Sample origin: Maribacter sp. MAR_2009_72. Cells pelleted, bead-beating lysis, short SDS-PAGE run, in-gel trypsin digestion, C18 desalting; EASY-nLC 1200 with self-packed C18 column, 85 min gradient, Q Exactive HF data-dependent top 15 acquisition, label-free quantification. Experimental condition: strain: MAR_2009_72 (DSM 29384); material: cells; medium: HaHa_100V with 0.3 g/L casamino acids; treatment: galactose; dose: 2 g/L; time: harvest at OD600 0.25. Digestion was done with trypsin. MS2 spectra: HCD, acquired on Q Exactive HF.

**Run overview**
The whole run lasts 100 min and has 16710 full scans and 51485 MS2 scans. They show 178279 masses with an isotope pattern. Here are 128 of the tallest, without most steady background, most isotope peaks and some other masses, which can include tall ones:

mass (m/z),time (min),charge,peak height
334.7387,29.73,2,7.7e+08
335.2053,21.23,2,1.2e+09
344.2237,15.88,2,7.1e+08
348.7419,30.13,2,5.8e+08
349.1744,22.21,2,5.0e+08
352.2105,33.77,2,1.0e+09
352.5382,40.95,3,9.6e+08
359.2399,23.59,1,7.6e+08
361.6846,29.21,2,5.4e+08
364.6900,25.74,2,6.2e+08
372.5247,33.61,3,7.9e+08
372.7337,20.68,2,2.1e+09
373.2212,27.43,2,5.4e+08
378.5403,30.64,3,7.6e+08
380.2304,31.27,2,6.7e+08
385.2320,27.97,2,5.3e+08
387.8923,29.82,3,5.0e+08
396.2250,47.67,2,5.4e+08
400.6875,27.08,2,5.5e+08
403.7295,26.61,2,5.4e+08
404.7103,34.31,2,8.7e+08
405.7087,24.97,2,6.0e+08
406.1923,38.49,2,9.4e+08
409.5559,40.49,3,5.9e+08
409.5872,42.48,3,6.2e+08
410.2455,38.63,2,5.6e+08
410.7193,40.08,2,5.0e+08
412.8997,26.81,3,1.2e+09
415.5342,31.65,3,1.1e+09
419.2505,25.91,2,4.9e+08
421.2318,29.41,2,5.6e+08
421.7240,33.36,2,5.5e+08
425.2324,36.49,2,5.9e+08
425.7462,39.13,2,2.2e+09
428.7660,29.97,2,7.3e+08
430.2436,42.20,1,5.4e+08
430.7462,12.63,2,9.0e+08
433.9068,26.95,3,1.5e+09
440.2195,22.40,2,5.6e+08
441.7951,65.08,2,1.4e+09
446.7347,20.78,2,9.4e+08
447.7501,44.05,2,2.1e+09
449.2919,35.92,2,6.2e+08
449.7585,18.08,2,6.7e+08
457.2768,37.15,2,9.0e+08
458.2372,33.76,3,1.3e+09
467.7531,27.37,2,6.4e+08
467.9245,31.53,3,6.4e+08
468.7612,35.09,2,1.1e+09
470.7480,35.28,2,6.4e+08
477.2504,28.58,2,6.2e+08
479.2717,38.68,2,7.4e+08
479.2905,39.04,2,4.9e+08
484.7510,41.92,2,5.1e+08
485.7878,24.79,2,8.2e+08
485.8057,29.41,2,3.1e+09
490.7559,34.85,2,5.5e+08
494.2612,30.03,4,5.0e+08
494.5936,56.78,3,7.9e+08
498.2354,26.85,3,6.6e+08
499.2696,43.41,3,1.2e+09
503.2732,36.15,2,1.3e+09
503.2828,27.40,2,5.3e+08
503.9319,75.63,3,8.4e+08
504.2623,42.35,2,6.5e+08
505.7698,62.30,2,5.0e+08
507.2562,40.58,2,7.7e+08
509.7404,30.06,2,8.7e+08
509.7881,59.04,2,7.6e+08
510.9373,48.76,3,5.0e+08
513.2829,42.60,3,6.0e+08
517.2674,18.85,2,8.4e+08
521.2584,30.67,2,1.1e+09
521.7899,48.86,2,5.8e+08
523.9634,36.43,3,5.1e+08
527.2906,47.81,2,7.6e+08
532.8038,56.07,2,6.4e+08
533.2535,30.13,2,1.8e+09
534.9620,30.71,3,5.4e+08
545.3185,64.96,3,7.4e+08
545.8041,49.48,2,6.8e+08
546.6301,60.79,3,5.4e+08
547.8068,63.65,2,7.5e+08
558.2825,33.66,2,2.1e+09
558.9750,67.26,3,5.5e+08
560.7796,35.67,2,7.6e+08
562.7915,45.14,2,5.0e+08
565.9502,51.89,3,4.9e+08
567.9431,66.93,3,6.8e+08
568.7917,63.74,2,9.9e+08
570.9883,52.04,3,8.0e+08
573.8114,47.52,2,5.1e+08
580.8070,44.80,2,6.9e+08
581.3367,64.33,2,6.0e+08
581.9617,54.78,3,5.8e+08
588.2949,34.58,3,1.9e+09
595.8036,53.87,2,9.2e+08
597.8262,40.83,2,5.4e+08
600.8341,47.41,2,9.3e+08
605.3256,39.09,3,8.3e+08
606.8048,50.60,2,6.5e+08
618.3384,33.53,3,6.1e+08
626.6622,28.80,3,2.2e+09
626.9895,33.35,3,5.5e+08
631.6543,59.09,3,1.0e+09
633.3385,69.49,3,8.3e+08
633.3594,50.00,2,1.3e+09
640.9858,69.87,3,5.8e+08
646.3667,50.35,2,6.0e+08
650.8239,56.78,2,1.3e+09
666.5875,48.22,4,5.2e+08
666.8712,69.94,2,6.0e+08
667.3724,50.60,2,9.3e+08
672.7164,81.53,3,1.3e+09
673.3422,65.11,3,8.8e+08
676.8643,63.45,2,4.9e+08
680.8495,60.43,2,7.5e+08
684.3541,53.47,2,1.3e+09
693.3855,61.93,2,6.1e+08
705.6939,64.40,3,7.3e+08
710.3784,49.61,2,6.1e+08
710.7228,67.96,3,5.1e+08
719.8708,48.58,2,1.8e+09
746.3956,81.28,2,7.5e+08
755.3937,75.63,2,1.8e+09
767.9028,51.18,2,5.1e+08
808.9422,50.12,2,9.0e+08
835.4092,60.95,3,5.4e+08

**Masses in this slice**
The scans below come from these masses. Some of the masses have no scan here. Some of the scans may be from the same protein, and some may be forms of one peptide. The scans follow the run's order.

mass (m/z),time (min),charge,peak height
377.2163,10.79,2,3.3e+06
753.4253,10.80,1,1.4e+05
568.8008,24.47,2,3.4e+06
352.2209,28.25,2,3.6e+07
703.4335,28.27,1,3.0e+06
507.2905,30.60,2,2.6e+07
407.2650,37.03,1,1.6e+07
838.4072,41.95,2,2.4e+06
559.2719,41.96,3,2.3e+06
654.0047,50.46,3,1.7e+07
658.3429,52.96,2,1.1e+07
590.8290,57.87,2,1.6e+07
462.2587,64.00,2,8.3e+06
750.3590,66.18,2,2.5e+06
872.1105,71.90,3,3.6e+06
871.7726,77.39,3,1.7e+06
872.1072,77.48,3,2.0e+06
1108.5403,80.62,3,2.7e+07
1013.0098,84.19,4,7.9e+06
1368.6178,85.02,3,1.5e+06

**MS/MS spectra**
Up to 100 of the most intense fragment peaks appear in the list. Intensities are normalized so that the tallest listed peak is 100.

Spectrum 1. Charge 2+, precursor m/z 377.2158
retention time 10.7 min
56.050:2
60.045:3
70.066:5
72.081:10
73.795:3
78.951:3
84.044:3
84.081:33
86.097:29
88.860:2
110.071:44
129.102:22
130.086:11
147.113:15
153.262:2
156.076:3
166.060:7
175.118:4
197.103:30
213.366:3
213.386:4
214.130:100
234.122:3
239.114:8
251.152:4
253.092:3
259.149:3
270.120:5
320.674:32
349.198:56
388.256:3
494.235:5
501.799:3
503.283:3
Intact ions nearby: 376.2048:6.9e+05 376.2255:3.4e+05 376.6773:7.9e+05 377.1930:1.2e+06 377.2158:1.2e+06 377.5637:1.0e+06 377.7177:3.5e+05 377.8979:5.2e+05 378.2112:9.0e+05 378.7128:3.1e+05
Explained peaks: {"y1": 147.11, "y4": 388.26, "y5": 503.28, "y6(2+)": 320.67, "b2": 251.15, "b5": 494.24, "y1-H2O": 129.10, "y1-NH3": 130.09, "imm. K-NH3": 84.08, "imm. L/I": 86.10, "imm. H": 110.07}
Candidate peptides:
  IHDAGLK, probable

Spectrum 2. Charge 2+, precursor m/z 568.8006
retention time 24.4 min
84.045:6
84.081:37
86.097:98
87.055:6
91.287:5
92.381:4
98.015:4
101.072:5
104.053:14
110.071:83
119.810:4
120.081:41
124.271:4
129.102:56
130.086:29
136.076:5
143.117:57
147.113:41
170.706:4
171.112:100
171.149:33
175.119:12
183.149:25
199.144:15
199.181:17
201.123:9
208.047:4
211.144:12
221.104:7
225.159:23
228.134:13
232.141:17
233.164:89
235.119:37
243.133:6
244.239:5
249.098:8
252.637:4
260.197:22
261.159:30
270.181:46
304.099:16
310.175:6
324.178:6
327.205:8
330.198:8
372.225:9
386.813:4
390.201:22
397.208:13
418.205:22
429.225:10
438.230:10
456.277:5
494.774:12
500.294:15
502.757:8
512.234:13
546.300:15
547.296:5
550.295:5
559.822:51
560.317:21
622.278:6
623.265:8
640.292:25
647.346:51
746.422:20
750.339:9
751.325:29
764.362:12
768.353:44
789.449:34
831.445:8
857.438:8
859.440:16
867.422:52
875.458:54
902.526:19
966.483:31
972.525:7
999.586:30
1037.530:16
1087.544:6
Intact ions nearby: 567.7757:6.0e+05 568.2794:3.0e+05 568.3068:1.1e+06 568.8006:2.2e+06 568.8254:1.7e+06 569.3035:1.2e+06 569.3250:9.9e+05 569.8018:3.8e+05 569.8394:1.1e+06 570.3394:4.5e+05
Explained peaks: {"y1": 147.11, "y2": 310.18, "y3": 397.21, "y4": 512.23, "y5": 640.29, "y6": 768.35, "y7": 867.42, "y8": 966.48, "y9": 1037.53, "b2": 171.11, "b3": 270.18, "y1-H2O": 129.10, "y1-NH3": 130.09, "y5-H2O": 622.28, "y5-NH3": 623.27, "y6-H2O": 750.34, "y6-NH3": 751.33, "a2": 143.12, "int. VVQ": 327.21, "imm. Q-NH3": 84.05, "imm. K-NH3": 84.08, "imm. Q": 101.07, "imm. Y": 136.08}
Candidate peptides:
  VAVVQQDSYK, secure

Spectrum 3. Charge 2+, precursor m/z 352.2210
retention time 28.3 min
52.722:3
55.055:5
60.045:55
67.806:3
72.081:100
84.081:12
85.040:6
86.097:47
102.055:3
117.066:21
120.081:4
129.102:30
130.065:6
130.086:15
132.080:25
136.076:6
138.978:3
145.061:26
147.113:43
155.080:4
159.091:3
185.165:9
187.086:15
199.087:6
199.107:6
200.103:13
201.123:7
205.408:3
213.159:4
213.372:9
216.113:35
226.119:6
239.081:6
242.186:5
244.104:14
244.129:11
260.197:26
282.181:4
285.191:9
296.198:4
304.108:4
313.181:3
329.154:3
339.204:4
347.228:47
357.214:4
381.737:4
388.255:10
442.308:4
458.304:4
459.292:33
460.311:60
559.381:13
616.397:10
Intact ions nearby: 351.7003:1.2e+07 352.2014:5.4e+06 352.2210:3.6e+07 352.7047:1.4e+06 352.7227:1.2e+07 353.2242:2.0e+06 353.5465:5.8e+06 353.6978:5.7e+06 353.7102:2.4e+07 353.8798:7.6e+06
Explained peaks: {"y1": 147.11, "y2": 260.20, "y3": 347.23, "y4": 460.31, "y5": 559.38, "y6": 616.40, "b2": 145.06, "b3": 244.13, "b4": 357.21, "y1-H2O": 129.10, "y1-NH3": 130.09, "y2-H2O": 242.19, "b3-H2O": 226.12, "b4-H2O": 339.20, "a1": 60.05, "a2": 117.07, "int. VI-CO": 185.17, "int. IS": 201.12, "int. VI": 213.16, "imm. V": 72.08, "imm. K-NH3": 84.08, "imm. L/I": 86.10}
Candidate peptides:
  SGVISLK, secure

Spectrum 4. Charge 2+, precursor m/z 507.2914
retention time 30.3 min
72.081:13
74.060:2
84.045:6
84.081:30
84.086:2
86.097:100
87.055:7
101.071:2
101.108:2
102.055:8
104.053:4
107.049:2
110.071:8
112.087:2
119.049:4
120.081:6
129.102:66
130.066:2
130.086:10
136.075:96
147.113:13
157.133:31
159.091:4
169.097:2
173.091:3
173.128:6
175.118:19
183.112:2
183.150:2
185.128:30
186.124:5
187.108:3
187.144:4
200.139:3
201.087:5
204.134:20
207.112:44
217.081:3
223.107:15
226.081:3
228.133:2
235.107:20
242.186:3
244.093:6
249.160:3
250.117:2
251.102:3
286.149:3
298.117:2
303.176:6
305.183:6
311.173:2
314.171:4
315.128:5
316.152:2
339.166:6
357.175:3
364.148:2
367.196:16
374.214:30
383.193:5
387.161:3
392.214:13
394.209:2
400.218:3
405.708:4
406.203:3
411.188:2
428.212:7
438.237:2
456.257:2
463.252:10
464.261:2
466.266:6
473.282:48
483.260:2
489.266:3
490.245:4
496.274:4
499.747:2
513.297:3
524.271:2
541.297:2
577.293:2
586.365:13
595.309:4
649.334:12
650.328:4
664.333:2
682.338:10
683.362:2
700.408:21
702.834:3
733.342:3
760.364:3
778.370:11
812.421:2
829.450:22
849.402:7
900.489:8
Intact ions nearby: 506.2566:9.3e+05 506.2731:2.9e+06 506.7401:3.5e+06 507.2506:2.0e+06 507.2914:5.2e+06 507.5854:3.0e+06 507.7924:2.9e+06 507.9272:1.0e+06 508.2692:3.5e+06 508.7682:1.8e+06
Explained peaks: {"y1": 175.12, "y2": 303.18, "y3": 374.21, "y4": 473.28, "y5": 586.37, "y6": 700.41, "y7": 829.45, "y8": 900.49, "b2": 185.13, "b3": 314.17, "b4": 428.21, "b5": 541.30, "y2-NH3": 286.15, "y4-NH3": 456.26, "y7-NH3": 812.42, "b4-NH3": 411.19, "b5-NH3": 524.27, "a2": 157.13, "a4": 400.22, "int. AEN": 315.13, "int. ENI-H2O": 339.17, "int. ENI": 357.18, "imm. V": 72.08, "imm. E-H2O": 84.05, "imm. L/I": 86.10, "imm. N": 87.06, "imm. Q": 101.07, "imm. E": 102.06, "imm. R-NH3": 112.09}
Candidate peptides:
  LAENIVAQR, secure

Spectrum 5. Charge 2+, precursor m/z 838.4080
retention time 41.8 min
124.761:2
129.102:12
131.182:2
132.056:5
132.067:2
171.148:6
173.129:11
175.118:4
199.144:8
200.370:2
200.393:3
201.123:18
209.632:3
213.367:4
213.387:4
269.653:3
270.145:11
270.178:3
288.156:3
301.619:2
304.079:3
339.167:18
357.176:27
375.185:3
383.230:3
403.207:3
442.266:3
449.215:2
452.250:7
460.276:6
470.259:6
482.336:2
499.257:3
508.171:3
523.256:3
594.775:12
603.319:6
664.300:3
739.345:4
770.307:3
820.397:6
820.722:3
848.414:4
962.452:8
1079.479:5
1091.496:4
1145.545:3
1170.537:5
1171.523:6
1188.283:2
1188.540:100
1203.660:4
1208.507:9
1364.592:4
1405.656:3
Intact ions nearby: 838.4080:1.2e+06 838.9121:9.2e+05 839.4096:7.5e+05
Explained peaks: {"y1": 175.12, "y3": 403.21, "y5": 603.32, "y7": 848.41, "y8": 962.45, "y9": 1091.50, "y10": 1188.54, "y10(2+)": 594.78, "b2": 201.12, "b3": 288.16, "b4": 375.19, "y4-NH3": 499.26, "y10-H2O": 1170.54, "y10-NH3": 1171.52, "b3-H2O": 270.15, "b4-H2O": 357.18, "b5-H2O": 470.26, "a2": 173.13}
Candidate peptides:
  SLSSIPENNMSLNNR, secure

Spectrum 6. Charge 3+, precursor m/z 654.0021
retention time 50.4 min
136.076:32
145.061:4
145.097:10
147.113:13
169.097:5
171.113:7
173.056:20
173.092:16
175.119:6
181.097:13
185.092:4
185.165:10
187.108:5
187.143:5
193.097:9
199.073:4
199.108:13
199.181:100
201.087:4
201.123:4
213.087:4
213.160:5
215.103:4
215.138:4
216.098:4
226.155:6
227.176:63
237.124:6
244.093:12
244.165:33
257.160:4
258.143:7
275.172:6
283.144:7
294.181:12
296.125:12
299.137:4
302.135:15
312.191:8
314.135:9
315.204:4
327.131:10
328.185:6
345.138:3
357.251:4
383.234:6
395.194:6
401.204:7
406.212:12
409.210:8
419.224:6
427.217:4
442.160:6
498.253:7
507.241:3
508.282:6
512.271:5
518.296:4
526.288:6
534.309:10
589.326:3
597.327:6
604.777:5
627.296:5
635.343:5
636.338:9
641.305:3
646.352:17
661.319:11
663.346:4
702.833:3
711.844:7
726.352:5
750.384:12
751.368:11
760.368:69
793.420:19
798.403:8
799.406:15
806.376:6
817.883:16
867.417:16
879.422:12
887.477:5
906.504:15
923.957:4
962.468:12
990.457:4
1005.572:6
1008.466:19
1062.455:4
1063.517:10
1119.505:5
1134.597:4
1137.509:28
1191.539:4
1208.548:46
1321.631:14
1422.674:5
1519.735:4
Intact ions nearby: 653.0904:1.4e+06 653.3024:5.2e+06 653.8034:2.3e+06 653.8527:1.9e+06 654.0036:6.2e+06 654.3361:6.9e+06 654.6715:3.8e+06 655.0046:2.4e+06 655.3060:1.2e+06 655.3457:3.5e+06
Explained peaks: {"y1": 147.11, "y2": 275.17, "y3": 406.21, "y4": 534.31, "y5": 663.35, "y6": 750.38, "y7": 879.42, "y8": 1008.47, "y9": 1137.51, "y10": 1208.55, "y10(2+)": 604.78, "y11": 1321.63, "y11(2+)": 661.32, "y12": 1422.67, "y12(2+)": 711.84, "y13": 1519.74, "y13(2+)": 760.37, "y14(2+)": 817.88, "y15(2+)": 867.42, "y16(2+)": 923.96, "b2": 227.18, "y2-H2O": 257.16, "y2-NH3": 258.14, "y8-H2O": 990.46, "y9-H2O": 1119.51, "y12-H2O(2+)": 702.83, "y13-H2O(2+)": 751.37, "a2": 199.18, "int. PT-CO": 171.11, "int. AE-CO": 173.09, "int. PT-H2O": 181.10, "int. DP-CO": 185.09, "int. LV-CO": 185.17, "int. VD-CO": 187.11, "int. TL-CO": 187.14, "int. PT": 199.11, "int. AE": 201.09, "int. DP": 213.09, "int. LV": 213.16, "int. VD": 215.10, "int. TL": 215.14, "int. PTL-H2O": 294.18, "int. DPT-H2O": 296.13, "int. PTL": 312.19, "int. DPT": 314.14, "int. LVD": 328.19, "int. DPTL": 427.22, "int. PTLAE": 512.27}
Candidate peptides:
  ILVDPTLAEEESEKMQK, secure

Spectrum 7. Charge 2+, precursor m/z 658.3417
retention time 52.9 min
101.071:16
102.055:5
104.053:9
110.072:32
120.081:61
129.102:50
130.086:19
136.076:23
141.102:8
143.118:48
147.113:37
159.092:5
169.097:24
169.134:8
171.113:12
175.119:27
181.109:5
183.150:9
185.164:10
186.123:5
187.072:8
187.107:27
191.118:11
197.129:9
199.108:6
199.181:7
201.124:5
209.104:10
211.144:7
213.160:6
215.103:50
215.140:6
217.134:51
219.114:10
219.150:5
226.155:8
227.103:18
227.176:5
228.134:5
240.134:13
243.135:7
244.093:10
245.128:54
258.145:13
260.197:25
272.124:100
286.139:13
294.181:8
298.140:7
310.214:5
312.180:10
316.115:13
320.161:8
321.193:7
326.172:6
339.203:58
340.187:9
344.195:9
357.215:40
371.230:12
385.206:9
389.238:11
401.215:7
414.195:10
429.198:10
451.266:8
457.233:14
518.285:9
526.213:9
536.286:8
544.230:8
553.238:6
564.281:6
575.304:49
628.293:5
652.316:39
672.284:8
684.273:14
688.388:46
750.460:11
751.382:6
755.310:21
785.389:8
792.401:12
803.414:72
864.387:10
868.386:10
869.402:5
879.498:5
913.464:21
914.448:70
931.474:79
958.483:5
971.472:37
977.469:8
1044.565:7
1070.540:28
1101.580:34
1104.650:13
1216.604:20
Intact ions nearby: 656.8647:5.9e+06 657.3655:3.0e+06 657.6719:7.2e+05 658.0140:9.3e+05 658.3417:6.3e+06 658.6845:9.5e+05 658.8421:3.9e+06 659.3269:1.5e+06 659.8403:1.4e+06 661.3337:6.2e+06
Explained peaks: {"y1": 147.11, "y2": 260.20, "y3": 389.24, "y4": 518.29, "y5": 575.30, "y6": 688.39, "y7": 803.41, "y8": 931.47, "y9": 1044.57, "y10": 1101.58, "y11": 1216.60, "b2": 215.10, "b3": 272.12, "b4": 385.21, "b6": 628.29, "y1-H2O": 129.10, "y1-NH3": 130.09, "y3-H2O": 371.23, "y8-H2O": 913.46, "y8-NH3": 914.45, "y8-H2O(2+)": 457.23, "a2": 187.11, "a4": 357.22, "int. DGI": 286.14, "int. GEE": 316.12, "int. LGEE": 429.20, "imm. Q": 101.07, "imm. E": 102.06}
Candidate peptides:
  VDGIQDLGEEIK, secure

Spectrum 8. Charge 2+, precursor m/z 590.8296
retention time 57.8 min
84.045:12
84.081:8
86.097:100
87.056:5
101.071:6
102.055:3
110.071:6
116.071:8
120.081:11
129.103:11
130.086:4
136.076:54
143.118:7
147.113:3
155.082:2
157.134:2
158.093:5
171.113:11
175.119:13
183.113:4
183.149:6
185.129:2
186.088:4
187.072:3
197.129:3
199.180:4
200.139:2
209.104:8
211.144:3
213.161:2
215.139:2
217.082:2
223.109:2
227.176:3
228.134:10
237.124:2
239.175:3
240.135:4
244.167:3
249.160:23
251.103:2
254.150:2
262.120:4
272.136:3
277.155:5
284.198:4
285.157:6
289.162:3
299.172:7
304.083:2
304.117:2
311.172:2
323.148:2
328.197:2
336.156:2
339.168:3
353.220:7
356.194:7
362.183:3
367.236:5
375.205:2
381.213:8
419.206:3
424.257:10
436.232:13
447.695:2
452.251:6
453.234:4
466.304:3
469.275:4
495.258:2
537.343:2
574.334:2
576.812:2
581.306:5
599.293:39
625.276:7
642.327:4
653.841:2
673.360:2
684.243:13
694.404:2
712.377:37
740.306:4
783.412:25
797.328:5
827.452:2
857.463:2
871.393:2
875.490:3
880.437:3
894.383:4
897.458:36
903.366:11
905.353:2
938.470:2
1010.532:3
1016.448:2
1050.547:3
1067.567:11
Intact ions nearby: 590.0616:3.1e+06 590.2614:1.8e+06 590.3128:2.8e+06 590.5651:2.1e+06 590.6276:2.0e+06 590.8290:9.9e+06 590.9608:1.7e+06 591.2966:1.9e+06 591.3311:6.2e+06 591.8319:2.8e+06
Explained peaks: {"y1": 175.12, "y2": 289.16, "y3": 436.23, "y4": 599.29, "y5": 712.38, "y6": 783.41, "y7": 897.46, "y8": 1010.53, "y9": 1067.57, "b2": 171.11, "b3": 284.20, "b5": 469.28, "y1-NH3": 158.09, "y2-NH3": 272.14, "y3-NH3": 419.21, "y7-NH3": 880.44, "y9-NH3": 1050.55, "b4-NH3": 381.21, "b5-NH3": 452.25, "a2": 143.12, "int. AL-CO": 157.13, "int. AL": 185.13, "int. NA": 186.09, "int. LN-CO": 200.14, "int. LN": 228.13, "int. FN": 262.12, "int. GLN": 285.16, "int. LNA": 299.17, "int. GLNA": 356.19, "int. ALYF": 495.26, "imm. L/I": 86.10, "imm. N": 87.06, "imm. F": 120.08, "imm. Y": 136.08}
Candidate peptides:
  LGLNALYFNR, secure
Likely interfering peptide: YLYDGDFMR, charge 2, m/z 590.26; its peaks: b2 277.16, y5 625.28, y6 740.31, y7 903.37, y8 1016.45

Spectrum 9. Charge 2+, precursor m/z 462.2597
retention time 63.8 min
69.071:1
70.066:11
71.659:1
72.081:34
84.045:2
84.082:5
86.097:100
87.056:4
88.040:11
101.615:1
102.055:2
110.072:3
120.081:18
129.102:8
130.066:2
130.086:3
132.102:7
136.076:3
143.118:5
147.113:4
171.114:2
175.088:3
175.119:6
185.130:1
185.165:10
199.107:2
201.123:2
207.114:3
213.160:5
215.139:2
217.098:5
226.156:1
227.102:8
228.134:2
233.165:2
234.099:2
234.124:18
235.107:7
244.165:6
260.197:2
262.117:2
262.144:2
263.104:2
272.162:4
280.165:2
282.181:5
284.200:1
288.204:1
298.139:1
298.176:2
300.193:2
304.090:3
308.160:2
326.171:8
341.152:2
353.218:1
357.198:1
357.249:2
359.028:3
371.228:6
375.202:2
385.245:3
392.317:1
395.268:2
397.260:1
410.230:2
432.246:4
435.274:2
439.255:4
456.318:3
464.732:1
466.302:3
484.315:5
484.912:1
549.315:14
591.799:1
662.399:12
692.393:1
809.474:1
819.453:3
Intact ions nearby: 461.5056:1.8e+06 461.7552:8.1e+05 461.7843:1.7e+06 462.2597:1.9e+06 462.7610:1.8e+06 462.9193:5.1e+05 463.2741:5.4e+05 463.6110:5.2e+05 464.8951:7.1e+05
Explained peaks: {"y1": 175.12, "y2": 288.20, "y3": 435.27, "y4": 549.32, "y5": 662.40, "y6": 809.47, "b2": 262.12, "b3": 375.20, "b3-H2O": 357.20, "a1": 87.06, "a2": 234.12, "int. LN": 228.13, "imm. L/I": 86.10, "imm. F": 120.08}
Candidate peptides:
  NFLNFLR, secure

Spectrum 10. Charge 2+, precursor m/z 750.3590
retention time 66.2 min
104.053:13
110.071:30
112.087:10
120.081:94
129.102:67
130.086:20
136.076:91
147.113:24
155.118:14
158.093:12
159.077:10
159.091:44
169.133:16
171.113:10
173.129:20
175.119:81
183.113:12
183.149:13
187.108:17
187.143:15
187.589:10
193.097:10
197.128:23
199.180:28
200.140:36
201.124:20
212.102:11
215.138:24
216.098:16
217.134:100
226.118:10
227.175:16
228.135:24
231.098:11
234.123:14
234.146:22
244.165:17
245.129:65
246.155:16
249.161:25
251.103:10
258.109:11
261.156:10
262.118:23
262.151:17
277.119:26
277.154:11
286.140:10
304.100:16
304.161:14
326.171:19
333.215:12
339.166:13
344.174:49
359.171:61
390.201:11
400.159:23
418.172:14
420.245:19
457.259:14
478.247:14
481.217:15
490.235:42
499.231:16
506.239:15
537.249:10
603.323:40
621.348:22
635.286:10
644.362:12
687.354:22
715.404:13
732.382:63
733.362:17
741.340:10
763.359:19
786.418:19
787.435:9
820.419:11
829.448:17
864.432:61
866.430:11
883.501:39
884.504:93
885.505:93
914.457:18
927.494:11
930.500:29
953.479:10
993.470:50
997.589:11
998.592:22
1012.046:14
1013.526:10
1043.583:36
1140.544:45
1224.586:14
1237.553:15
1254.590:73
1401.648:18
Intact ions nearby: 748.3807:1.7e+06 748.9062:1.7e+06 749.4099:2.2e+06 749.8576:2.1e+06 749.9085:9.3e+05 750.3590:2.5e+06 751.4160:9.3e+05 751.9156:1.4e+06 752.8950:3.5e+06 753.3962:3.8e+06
Explained peaks: {"y1": 175.12, "y2": 262.15, "y4": 490.24, "y5": 603.32, "y7": 864.43, "y8": 993.47, "y9": 1140.54, "y10": 1254.59, "y11": 1401.65, "b2": 245.13, "b3": 359.17, "b4": 506.24, "b5": 635.29, "b10": 1237.55, "y1-NH3": 158.09, "y6-H2O": 732.38, "y6-NH3": 733.36, "a2": 217.13, "a4": 478.25, "prec-NH3(2+)": 741.34, "imm. R-NH3": 112.09, "imm. F": 120.08}
Candidate peptides:
  PFNFENFINNSR via the M+1 peak, secure

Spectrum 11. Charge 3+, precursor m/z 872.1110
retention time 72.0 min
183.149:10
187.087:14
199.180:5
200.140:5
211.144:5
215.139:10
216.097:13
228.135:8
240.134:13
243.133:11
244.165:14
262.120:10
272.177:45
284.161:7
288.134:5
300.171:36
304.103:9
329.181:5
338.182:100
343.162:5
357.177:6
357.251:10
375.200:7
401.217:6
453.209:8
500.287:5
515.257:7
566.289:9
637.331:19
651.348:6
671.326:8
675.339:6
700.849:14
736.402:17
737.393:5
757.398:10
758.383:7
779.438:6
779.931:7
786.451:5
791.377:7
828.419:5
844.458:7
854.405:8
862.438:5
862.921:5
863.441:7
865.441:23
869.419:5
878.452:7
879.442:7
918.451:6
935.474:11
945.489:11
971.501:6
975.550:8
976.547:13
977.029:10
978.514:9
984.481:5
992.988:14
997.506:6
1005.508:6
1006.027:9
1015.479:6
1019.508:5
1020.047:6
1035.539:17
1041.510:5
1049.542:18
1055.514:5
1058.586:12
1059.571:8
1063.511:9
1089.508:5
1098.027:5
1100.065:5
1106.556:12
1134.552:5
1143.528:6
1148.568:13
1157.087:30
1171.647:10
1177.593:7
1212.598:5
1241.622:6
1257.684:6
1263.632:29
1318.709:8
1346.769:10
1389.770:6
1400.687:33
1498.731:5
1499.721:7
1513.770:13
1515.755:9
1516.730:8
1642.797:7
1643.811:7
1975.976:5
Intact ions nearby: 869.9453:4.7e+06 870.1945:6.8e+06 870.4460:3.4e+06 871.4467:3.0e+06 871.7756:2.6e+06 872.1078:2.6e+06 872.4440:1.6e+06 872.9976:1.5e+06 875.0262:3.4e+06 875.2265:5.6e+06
Explained peaks: {"y2": 338.18, "y3": 453.21, "y4": 566.29, "y5": 637.33, "y6": 736.40, "y7": 865.44, "y8": 978.51, "y9": 1035.54, "y11": 1263.63, "y12": 1400.69, "y12(2+)": 700.85, "y13": 1513.77, "y13(2+)": 757.40, "y14": 1642.80, "y15(2+)": 878.45, "y16(2+)": 935.47, "y17(2+)": 992.99, "y18(2+)": 1049.54, "y19(2+)": 1106.56, "y20(2+)": 1157.09, "b2": 300.17, "b3": 401.22, "b4": 515.26, "b11(2+)": 675.34, "b17": 1975.98, "y17-NH3(2+)": 984.48, "y19-NH3(2+)": 1098.03, "y20-NH3(2+)": 1148.57, "y21-NH3(2+)": 1241.62, "a2": 272.18, "int. NL-CO": 200.14, "int. LE-CO": 215.14, "int. TN": 216.10, "int. NL": 228.14, "int. LE": 243.13, "int. WT": 288.13, "int. TNL": 329.18, "int. NLD": 343.16, "int. NLE": 357.18, "y14+i": 1643.81}
Candidate peptides:
  IWTNLDNLEIHNNGLEVALDYR via the M+2 peak, secure

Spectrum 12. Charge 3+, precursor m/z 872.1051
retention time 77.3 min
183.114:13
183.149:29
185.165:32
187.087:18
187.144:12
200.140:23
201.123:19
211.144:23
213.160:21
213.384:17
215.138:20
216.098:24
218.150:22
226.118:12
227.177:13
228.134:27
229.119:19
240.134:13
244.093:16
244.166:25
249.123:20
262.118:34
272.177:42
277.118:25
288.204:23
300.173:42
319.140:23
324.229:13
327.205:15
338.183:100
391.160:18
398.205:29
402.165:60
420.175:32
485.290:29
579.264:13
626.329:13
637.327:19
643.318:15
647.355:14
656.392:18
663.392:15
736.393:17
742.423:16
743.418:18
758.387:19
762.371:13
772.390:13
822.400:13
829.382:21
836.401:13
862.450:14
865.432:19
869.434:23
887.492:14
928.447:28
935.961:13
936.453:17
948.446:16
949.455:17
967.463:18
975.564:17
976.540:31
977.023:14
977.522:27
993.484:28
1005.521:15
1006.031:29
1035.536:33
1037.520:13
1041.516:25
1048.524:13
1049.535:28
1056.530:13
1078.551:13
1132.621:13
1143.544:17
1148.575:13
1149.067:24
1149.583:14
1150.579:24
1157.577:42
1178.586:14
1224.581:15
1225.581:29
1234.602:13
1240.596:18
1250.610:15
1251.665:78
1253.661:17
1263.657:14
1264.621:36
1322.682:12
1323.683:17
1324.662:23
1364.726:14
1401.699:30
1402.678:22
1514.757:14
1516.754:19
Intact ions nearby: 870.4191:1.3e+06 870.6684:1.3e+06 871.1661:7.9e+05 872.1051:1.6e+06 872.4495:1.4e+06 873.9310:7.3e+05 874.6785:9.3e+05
Explained peaks: {"y2": 338.18, "y5": 637.33, "y6": 736.39, "y7": 865.43, "y9": 1035.54, "y10": 1150.58, "y11": 1264.62, "y12": 1401.70, "y13": 1514.76, "y14(2+)": 822.40, "y16(2+)": 935.96, "y17(2+)": 993.48, "y20(2+)": 1157.58, "y21(2+)": 1250.61, "b2": 300.17, "y18-NH3(2+)": 1041.52, "y20-H2O(2+)": 1148.58, "y20-NH3(2+)": 1149.07, "a2": 272.18}
Candidate peptides:
  IWTNLDNLEIHNN[Deamidated]GLEVALDYR via the M+1 peak, uncertain
  IWTNLDNLEIHN[Deamidated]NGLEVALDYR via the M+1 peak, outside chance

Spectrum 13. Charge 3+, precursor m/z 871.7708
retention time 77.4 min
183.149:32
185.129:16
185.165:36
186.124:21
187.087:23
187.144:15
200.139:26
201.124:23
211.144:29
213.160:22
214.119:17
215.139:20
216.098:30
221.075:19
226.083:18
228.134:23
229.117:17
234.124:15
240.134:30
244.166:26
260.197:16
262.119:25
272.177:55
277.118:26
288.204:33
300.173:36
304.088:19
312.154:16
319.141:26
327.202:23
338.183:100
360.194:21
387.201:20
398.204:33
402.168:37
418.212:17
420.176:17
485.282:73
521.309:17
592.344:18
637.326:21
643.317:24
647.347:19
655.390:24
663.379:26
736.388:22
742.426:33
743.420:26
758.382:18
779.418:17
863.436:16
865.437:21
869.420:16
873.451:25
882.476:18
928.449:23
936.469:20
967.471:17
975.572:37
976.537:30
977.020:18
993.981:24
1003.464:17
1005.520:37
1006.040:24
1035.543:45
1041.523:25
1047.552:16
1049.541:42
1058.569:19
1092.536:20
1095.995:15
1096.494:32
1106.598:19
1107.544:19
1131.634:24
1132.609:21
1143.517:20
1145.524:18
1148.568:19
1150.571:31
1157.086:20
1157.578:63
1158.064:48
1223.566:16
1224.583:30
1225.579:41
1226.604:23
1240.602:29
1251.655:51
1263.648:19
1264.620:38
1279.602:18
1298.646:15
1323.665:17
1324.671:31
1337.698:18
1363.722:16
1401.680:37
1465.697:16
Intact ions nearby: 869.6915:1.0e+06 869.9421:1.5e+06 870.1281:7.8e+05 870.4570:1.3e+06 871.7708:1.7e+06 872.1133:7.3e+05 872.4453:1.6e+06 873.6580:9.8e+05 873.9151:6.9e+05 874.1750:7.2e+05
Explained peaks: {"y2": 338.18, "y5": 637.33, "y6": 736.39, "y7": 865.44, "y9": 1035.54, "y10": 1150.57, "y11": 1264.62, "y12": 1401.68, "y20(2+)": 1157.58, "b2": 300.17, "y6-NH3(2+)": 360.19, "y18-NH3(2+)": 1041.52, "y20-H2O(2+)": 1148.57, "a2": 272.18}
Candidate peptides:
  IWTNLDNLEIHNN[Deamidated]GLEVALDYR, probable

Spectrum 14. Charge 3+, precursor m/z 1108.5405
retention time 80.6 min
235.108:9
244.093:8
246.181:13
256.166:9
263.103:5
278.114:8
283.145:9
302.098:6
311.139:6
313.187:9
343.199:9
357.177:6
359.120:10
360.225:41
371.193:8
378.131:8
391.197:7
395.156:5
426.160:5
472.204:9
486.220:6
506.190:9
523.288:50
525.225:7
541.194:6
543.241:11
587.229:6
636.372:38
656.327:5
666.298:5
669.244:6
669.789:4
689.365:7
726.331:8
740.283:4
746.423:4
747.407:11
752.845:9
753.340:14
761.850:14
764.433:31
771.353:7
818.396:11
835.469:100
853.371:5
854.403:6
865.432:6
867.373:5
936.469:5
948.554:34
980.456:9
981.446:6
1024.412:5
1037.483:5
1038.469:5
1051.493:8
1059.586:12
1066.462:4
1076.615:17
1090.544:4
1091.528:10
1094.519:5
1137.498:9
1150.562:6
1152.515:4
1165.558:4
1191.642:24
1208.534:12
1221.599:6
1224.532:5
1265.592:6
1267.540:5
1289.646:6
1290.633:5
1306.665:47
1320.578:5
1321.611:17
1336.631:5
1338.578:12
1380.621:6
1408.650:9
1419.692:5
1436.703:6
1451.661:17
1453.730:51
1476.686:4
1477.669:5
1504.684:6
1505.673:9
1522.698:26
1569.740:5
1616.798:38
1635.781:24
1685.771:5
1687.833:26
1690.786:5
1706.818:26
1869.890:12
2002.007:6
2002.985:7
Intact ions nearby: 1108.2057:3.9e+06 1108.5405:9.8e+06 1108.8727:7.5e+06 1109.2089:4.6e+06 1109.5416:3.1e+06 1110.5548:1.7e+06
Explained peaks: {"y2": 246.18, "y3": 360.23, "y4": 523.29, "y5": 636.37, "y6": 764.43, "y7": 835.47, "y8": 948.55, "y9": 1076.62, "y10": 1191.64, "y11": 1306.67, "y12": 1453.73, "y13": 1616.80, "y14": 1687.83, "y17": 2002.01, "y27(2+)": 1569.74, "b3": 256.17, "b4": 371.19, "b5": 486.22, "b6": 543.24, "b7": 656.33, "b8": 771.35, "b11": 1208.53, "b12": 1321.61, "b13": 1408.65, "b14": 1522.70, "b14(2+)": 761.85, "b15": 1635.78, "b15(2+)": 818.40, "b16": 1706.82, "b17": 1869.89, "y3-NH3": 343.20, "y6-NH3": 747.41, "y9-NH3": 1059.59, "y11-NH3": 1289.65, "y12-NH3": 1436.70, "b8-H2O": 753.34, "b14-H2O": 1504.68, "b14-NH3": 1505.67, "b14-H2O(2+)": 752.85, "int. AY": 235.11, "int. DQ": 244.09, "int. FD": 263.10, "int. YN": 278.11, "int. YF-CO": 283.15, "int. ADD": 302.10, "int. YF": 311.14, "int. QIA": 313.19, "int. DQI": 357.18, "int. DDQ": 359.12, "int. FDD": 378.13, "int. LYN": 391.20, "int. DDQI": 472.20, "int. FDDQ": 506.19, "int. YFDD": 541.19}
Candidate peptides:
  AIADDGLDWNHISNIAYFDDQIAQLYNVK via the M+1 peak, secure

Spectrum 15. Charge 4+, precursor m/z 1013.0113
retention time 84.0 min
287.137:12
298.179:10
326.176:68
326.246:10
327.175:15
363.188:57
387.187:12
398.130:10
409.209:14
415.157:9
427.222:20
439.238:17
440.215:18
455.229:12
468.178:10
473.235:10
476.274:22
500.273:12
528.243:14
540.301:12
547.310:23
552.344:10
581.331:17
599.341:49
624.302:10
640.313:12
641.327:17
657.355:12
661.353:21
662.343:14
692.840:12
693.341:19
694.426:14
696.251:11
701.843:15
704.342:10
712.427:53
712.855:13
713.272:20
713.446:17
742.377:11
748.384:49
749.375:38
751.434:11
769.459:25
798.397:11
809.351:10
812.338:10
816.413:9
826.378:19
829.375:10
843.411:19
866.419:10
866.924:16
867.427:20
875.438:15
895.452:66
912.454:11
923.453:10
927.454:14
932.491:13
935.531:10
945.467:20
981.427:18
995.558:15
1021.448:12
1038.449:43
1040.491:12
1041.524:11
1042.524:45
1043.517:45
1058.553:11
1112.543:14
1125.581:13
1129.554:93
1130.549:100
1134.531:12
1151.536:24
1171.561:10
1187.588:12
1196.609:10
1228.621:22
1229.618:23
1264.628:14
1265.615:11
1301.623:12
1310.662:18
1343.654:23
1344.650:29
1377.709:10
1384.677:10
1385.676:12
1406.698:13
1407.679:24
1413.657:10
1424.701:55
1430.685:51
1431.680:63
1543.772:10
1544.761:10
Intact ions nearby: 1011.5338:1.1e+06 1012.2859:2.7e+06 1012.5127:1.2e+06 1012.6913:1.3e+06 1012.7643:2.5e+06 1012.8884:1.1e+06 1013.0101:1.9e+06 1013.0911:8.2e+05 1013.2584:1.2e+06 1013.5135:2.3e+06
Explained peaks: nothing assigned
Candidate peptides: unidentified

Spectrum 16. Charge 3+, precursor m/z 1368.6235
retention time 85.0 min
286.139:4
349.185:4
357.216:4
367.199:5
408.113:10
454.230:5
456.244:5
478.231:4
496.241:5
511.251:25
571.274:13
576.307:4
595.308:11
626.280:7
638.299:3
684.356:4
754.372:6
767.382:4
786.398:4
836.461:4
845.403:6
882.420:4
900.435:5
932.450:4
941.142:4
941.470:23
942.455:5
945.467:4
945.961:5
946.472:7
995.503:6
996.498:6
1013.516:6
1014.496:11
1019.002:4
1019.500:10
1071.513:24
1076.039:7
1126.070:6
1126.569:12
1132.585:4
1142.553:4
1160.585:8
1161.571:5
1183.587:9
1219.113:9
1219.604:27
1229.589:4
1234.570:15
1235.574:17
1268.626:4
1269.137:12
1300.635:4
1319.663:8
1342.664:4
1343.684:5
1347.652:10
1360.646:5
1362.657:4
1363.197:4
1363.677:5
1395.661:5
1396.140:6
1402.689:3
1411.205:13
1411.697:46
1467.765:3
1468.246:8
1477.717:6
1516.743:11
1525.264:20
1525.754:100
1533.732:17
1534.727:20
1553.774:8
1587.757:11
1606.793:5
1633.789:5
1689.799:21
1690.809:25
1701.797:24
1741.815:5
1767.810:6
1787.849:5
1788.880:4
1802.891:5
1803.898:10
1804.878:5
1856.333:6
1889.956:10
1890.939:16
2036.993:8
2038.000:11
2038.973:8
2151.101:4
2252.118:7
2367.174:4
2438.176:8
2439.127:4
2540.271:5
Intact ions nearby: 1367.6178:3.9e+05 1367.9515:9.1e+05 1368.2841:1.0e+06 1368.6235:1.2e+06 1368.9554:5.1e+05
Explained peaks: nothing assigned
Candidate peptides: unidentified

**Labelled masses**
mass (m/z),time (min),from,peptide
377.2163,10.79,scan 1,IHDAGLK
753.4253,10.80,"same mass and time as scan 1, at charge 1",IHDAGLK
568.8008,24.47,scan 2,VAVVQQDSYK
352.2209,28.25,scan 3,SGVISLK
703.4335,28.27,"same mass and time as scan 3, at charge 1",SGVISLK
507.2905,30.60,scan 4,LAENIVAQR
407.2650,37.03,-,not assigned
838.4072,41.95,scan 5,SLSSIPENNMSLNNR
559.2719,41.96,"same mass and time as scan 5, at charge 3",SLSSIPENNMSLNNR
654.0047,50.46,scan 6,ILVDPTLAEEESEKMQK
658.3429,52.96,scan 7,VDGIQDLGEEIK
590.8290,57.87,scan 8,LGLNALYFNR
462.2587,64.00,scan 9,NFLNFLR
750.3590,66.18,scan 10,PFNFENFINNSR via the M+1 peak
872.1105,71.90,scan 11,IWTNLDNLEIHNNGLEVALDYR via the M+2 peak
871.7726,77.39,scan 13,IWTNLDNLEIHNN[Deamidated]GLEVALDYR
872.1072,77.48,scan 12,IWTNLDNLEIHNN[Deamidated]GLEVALDYR via the M+1 peak (uncertain)
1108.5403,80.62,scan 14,AIADDGLDWNHISNIAYFDDQIAQLYNVK via the M+1 peak
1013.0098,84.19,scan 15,not assigned
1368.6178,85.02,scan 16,not assigned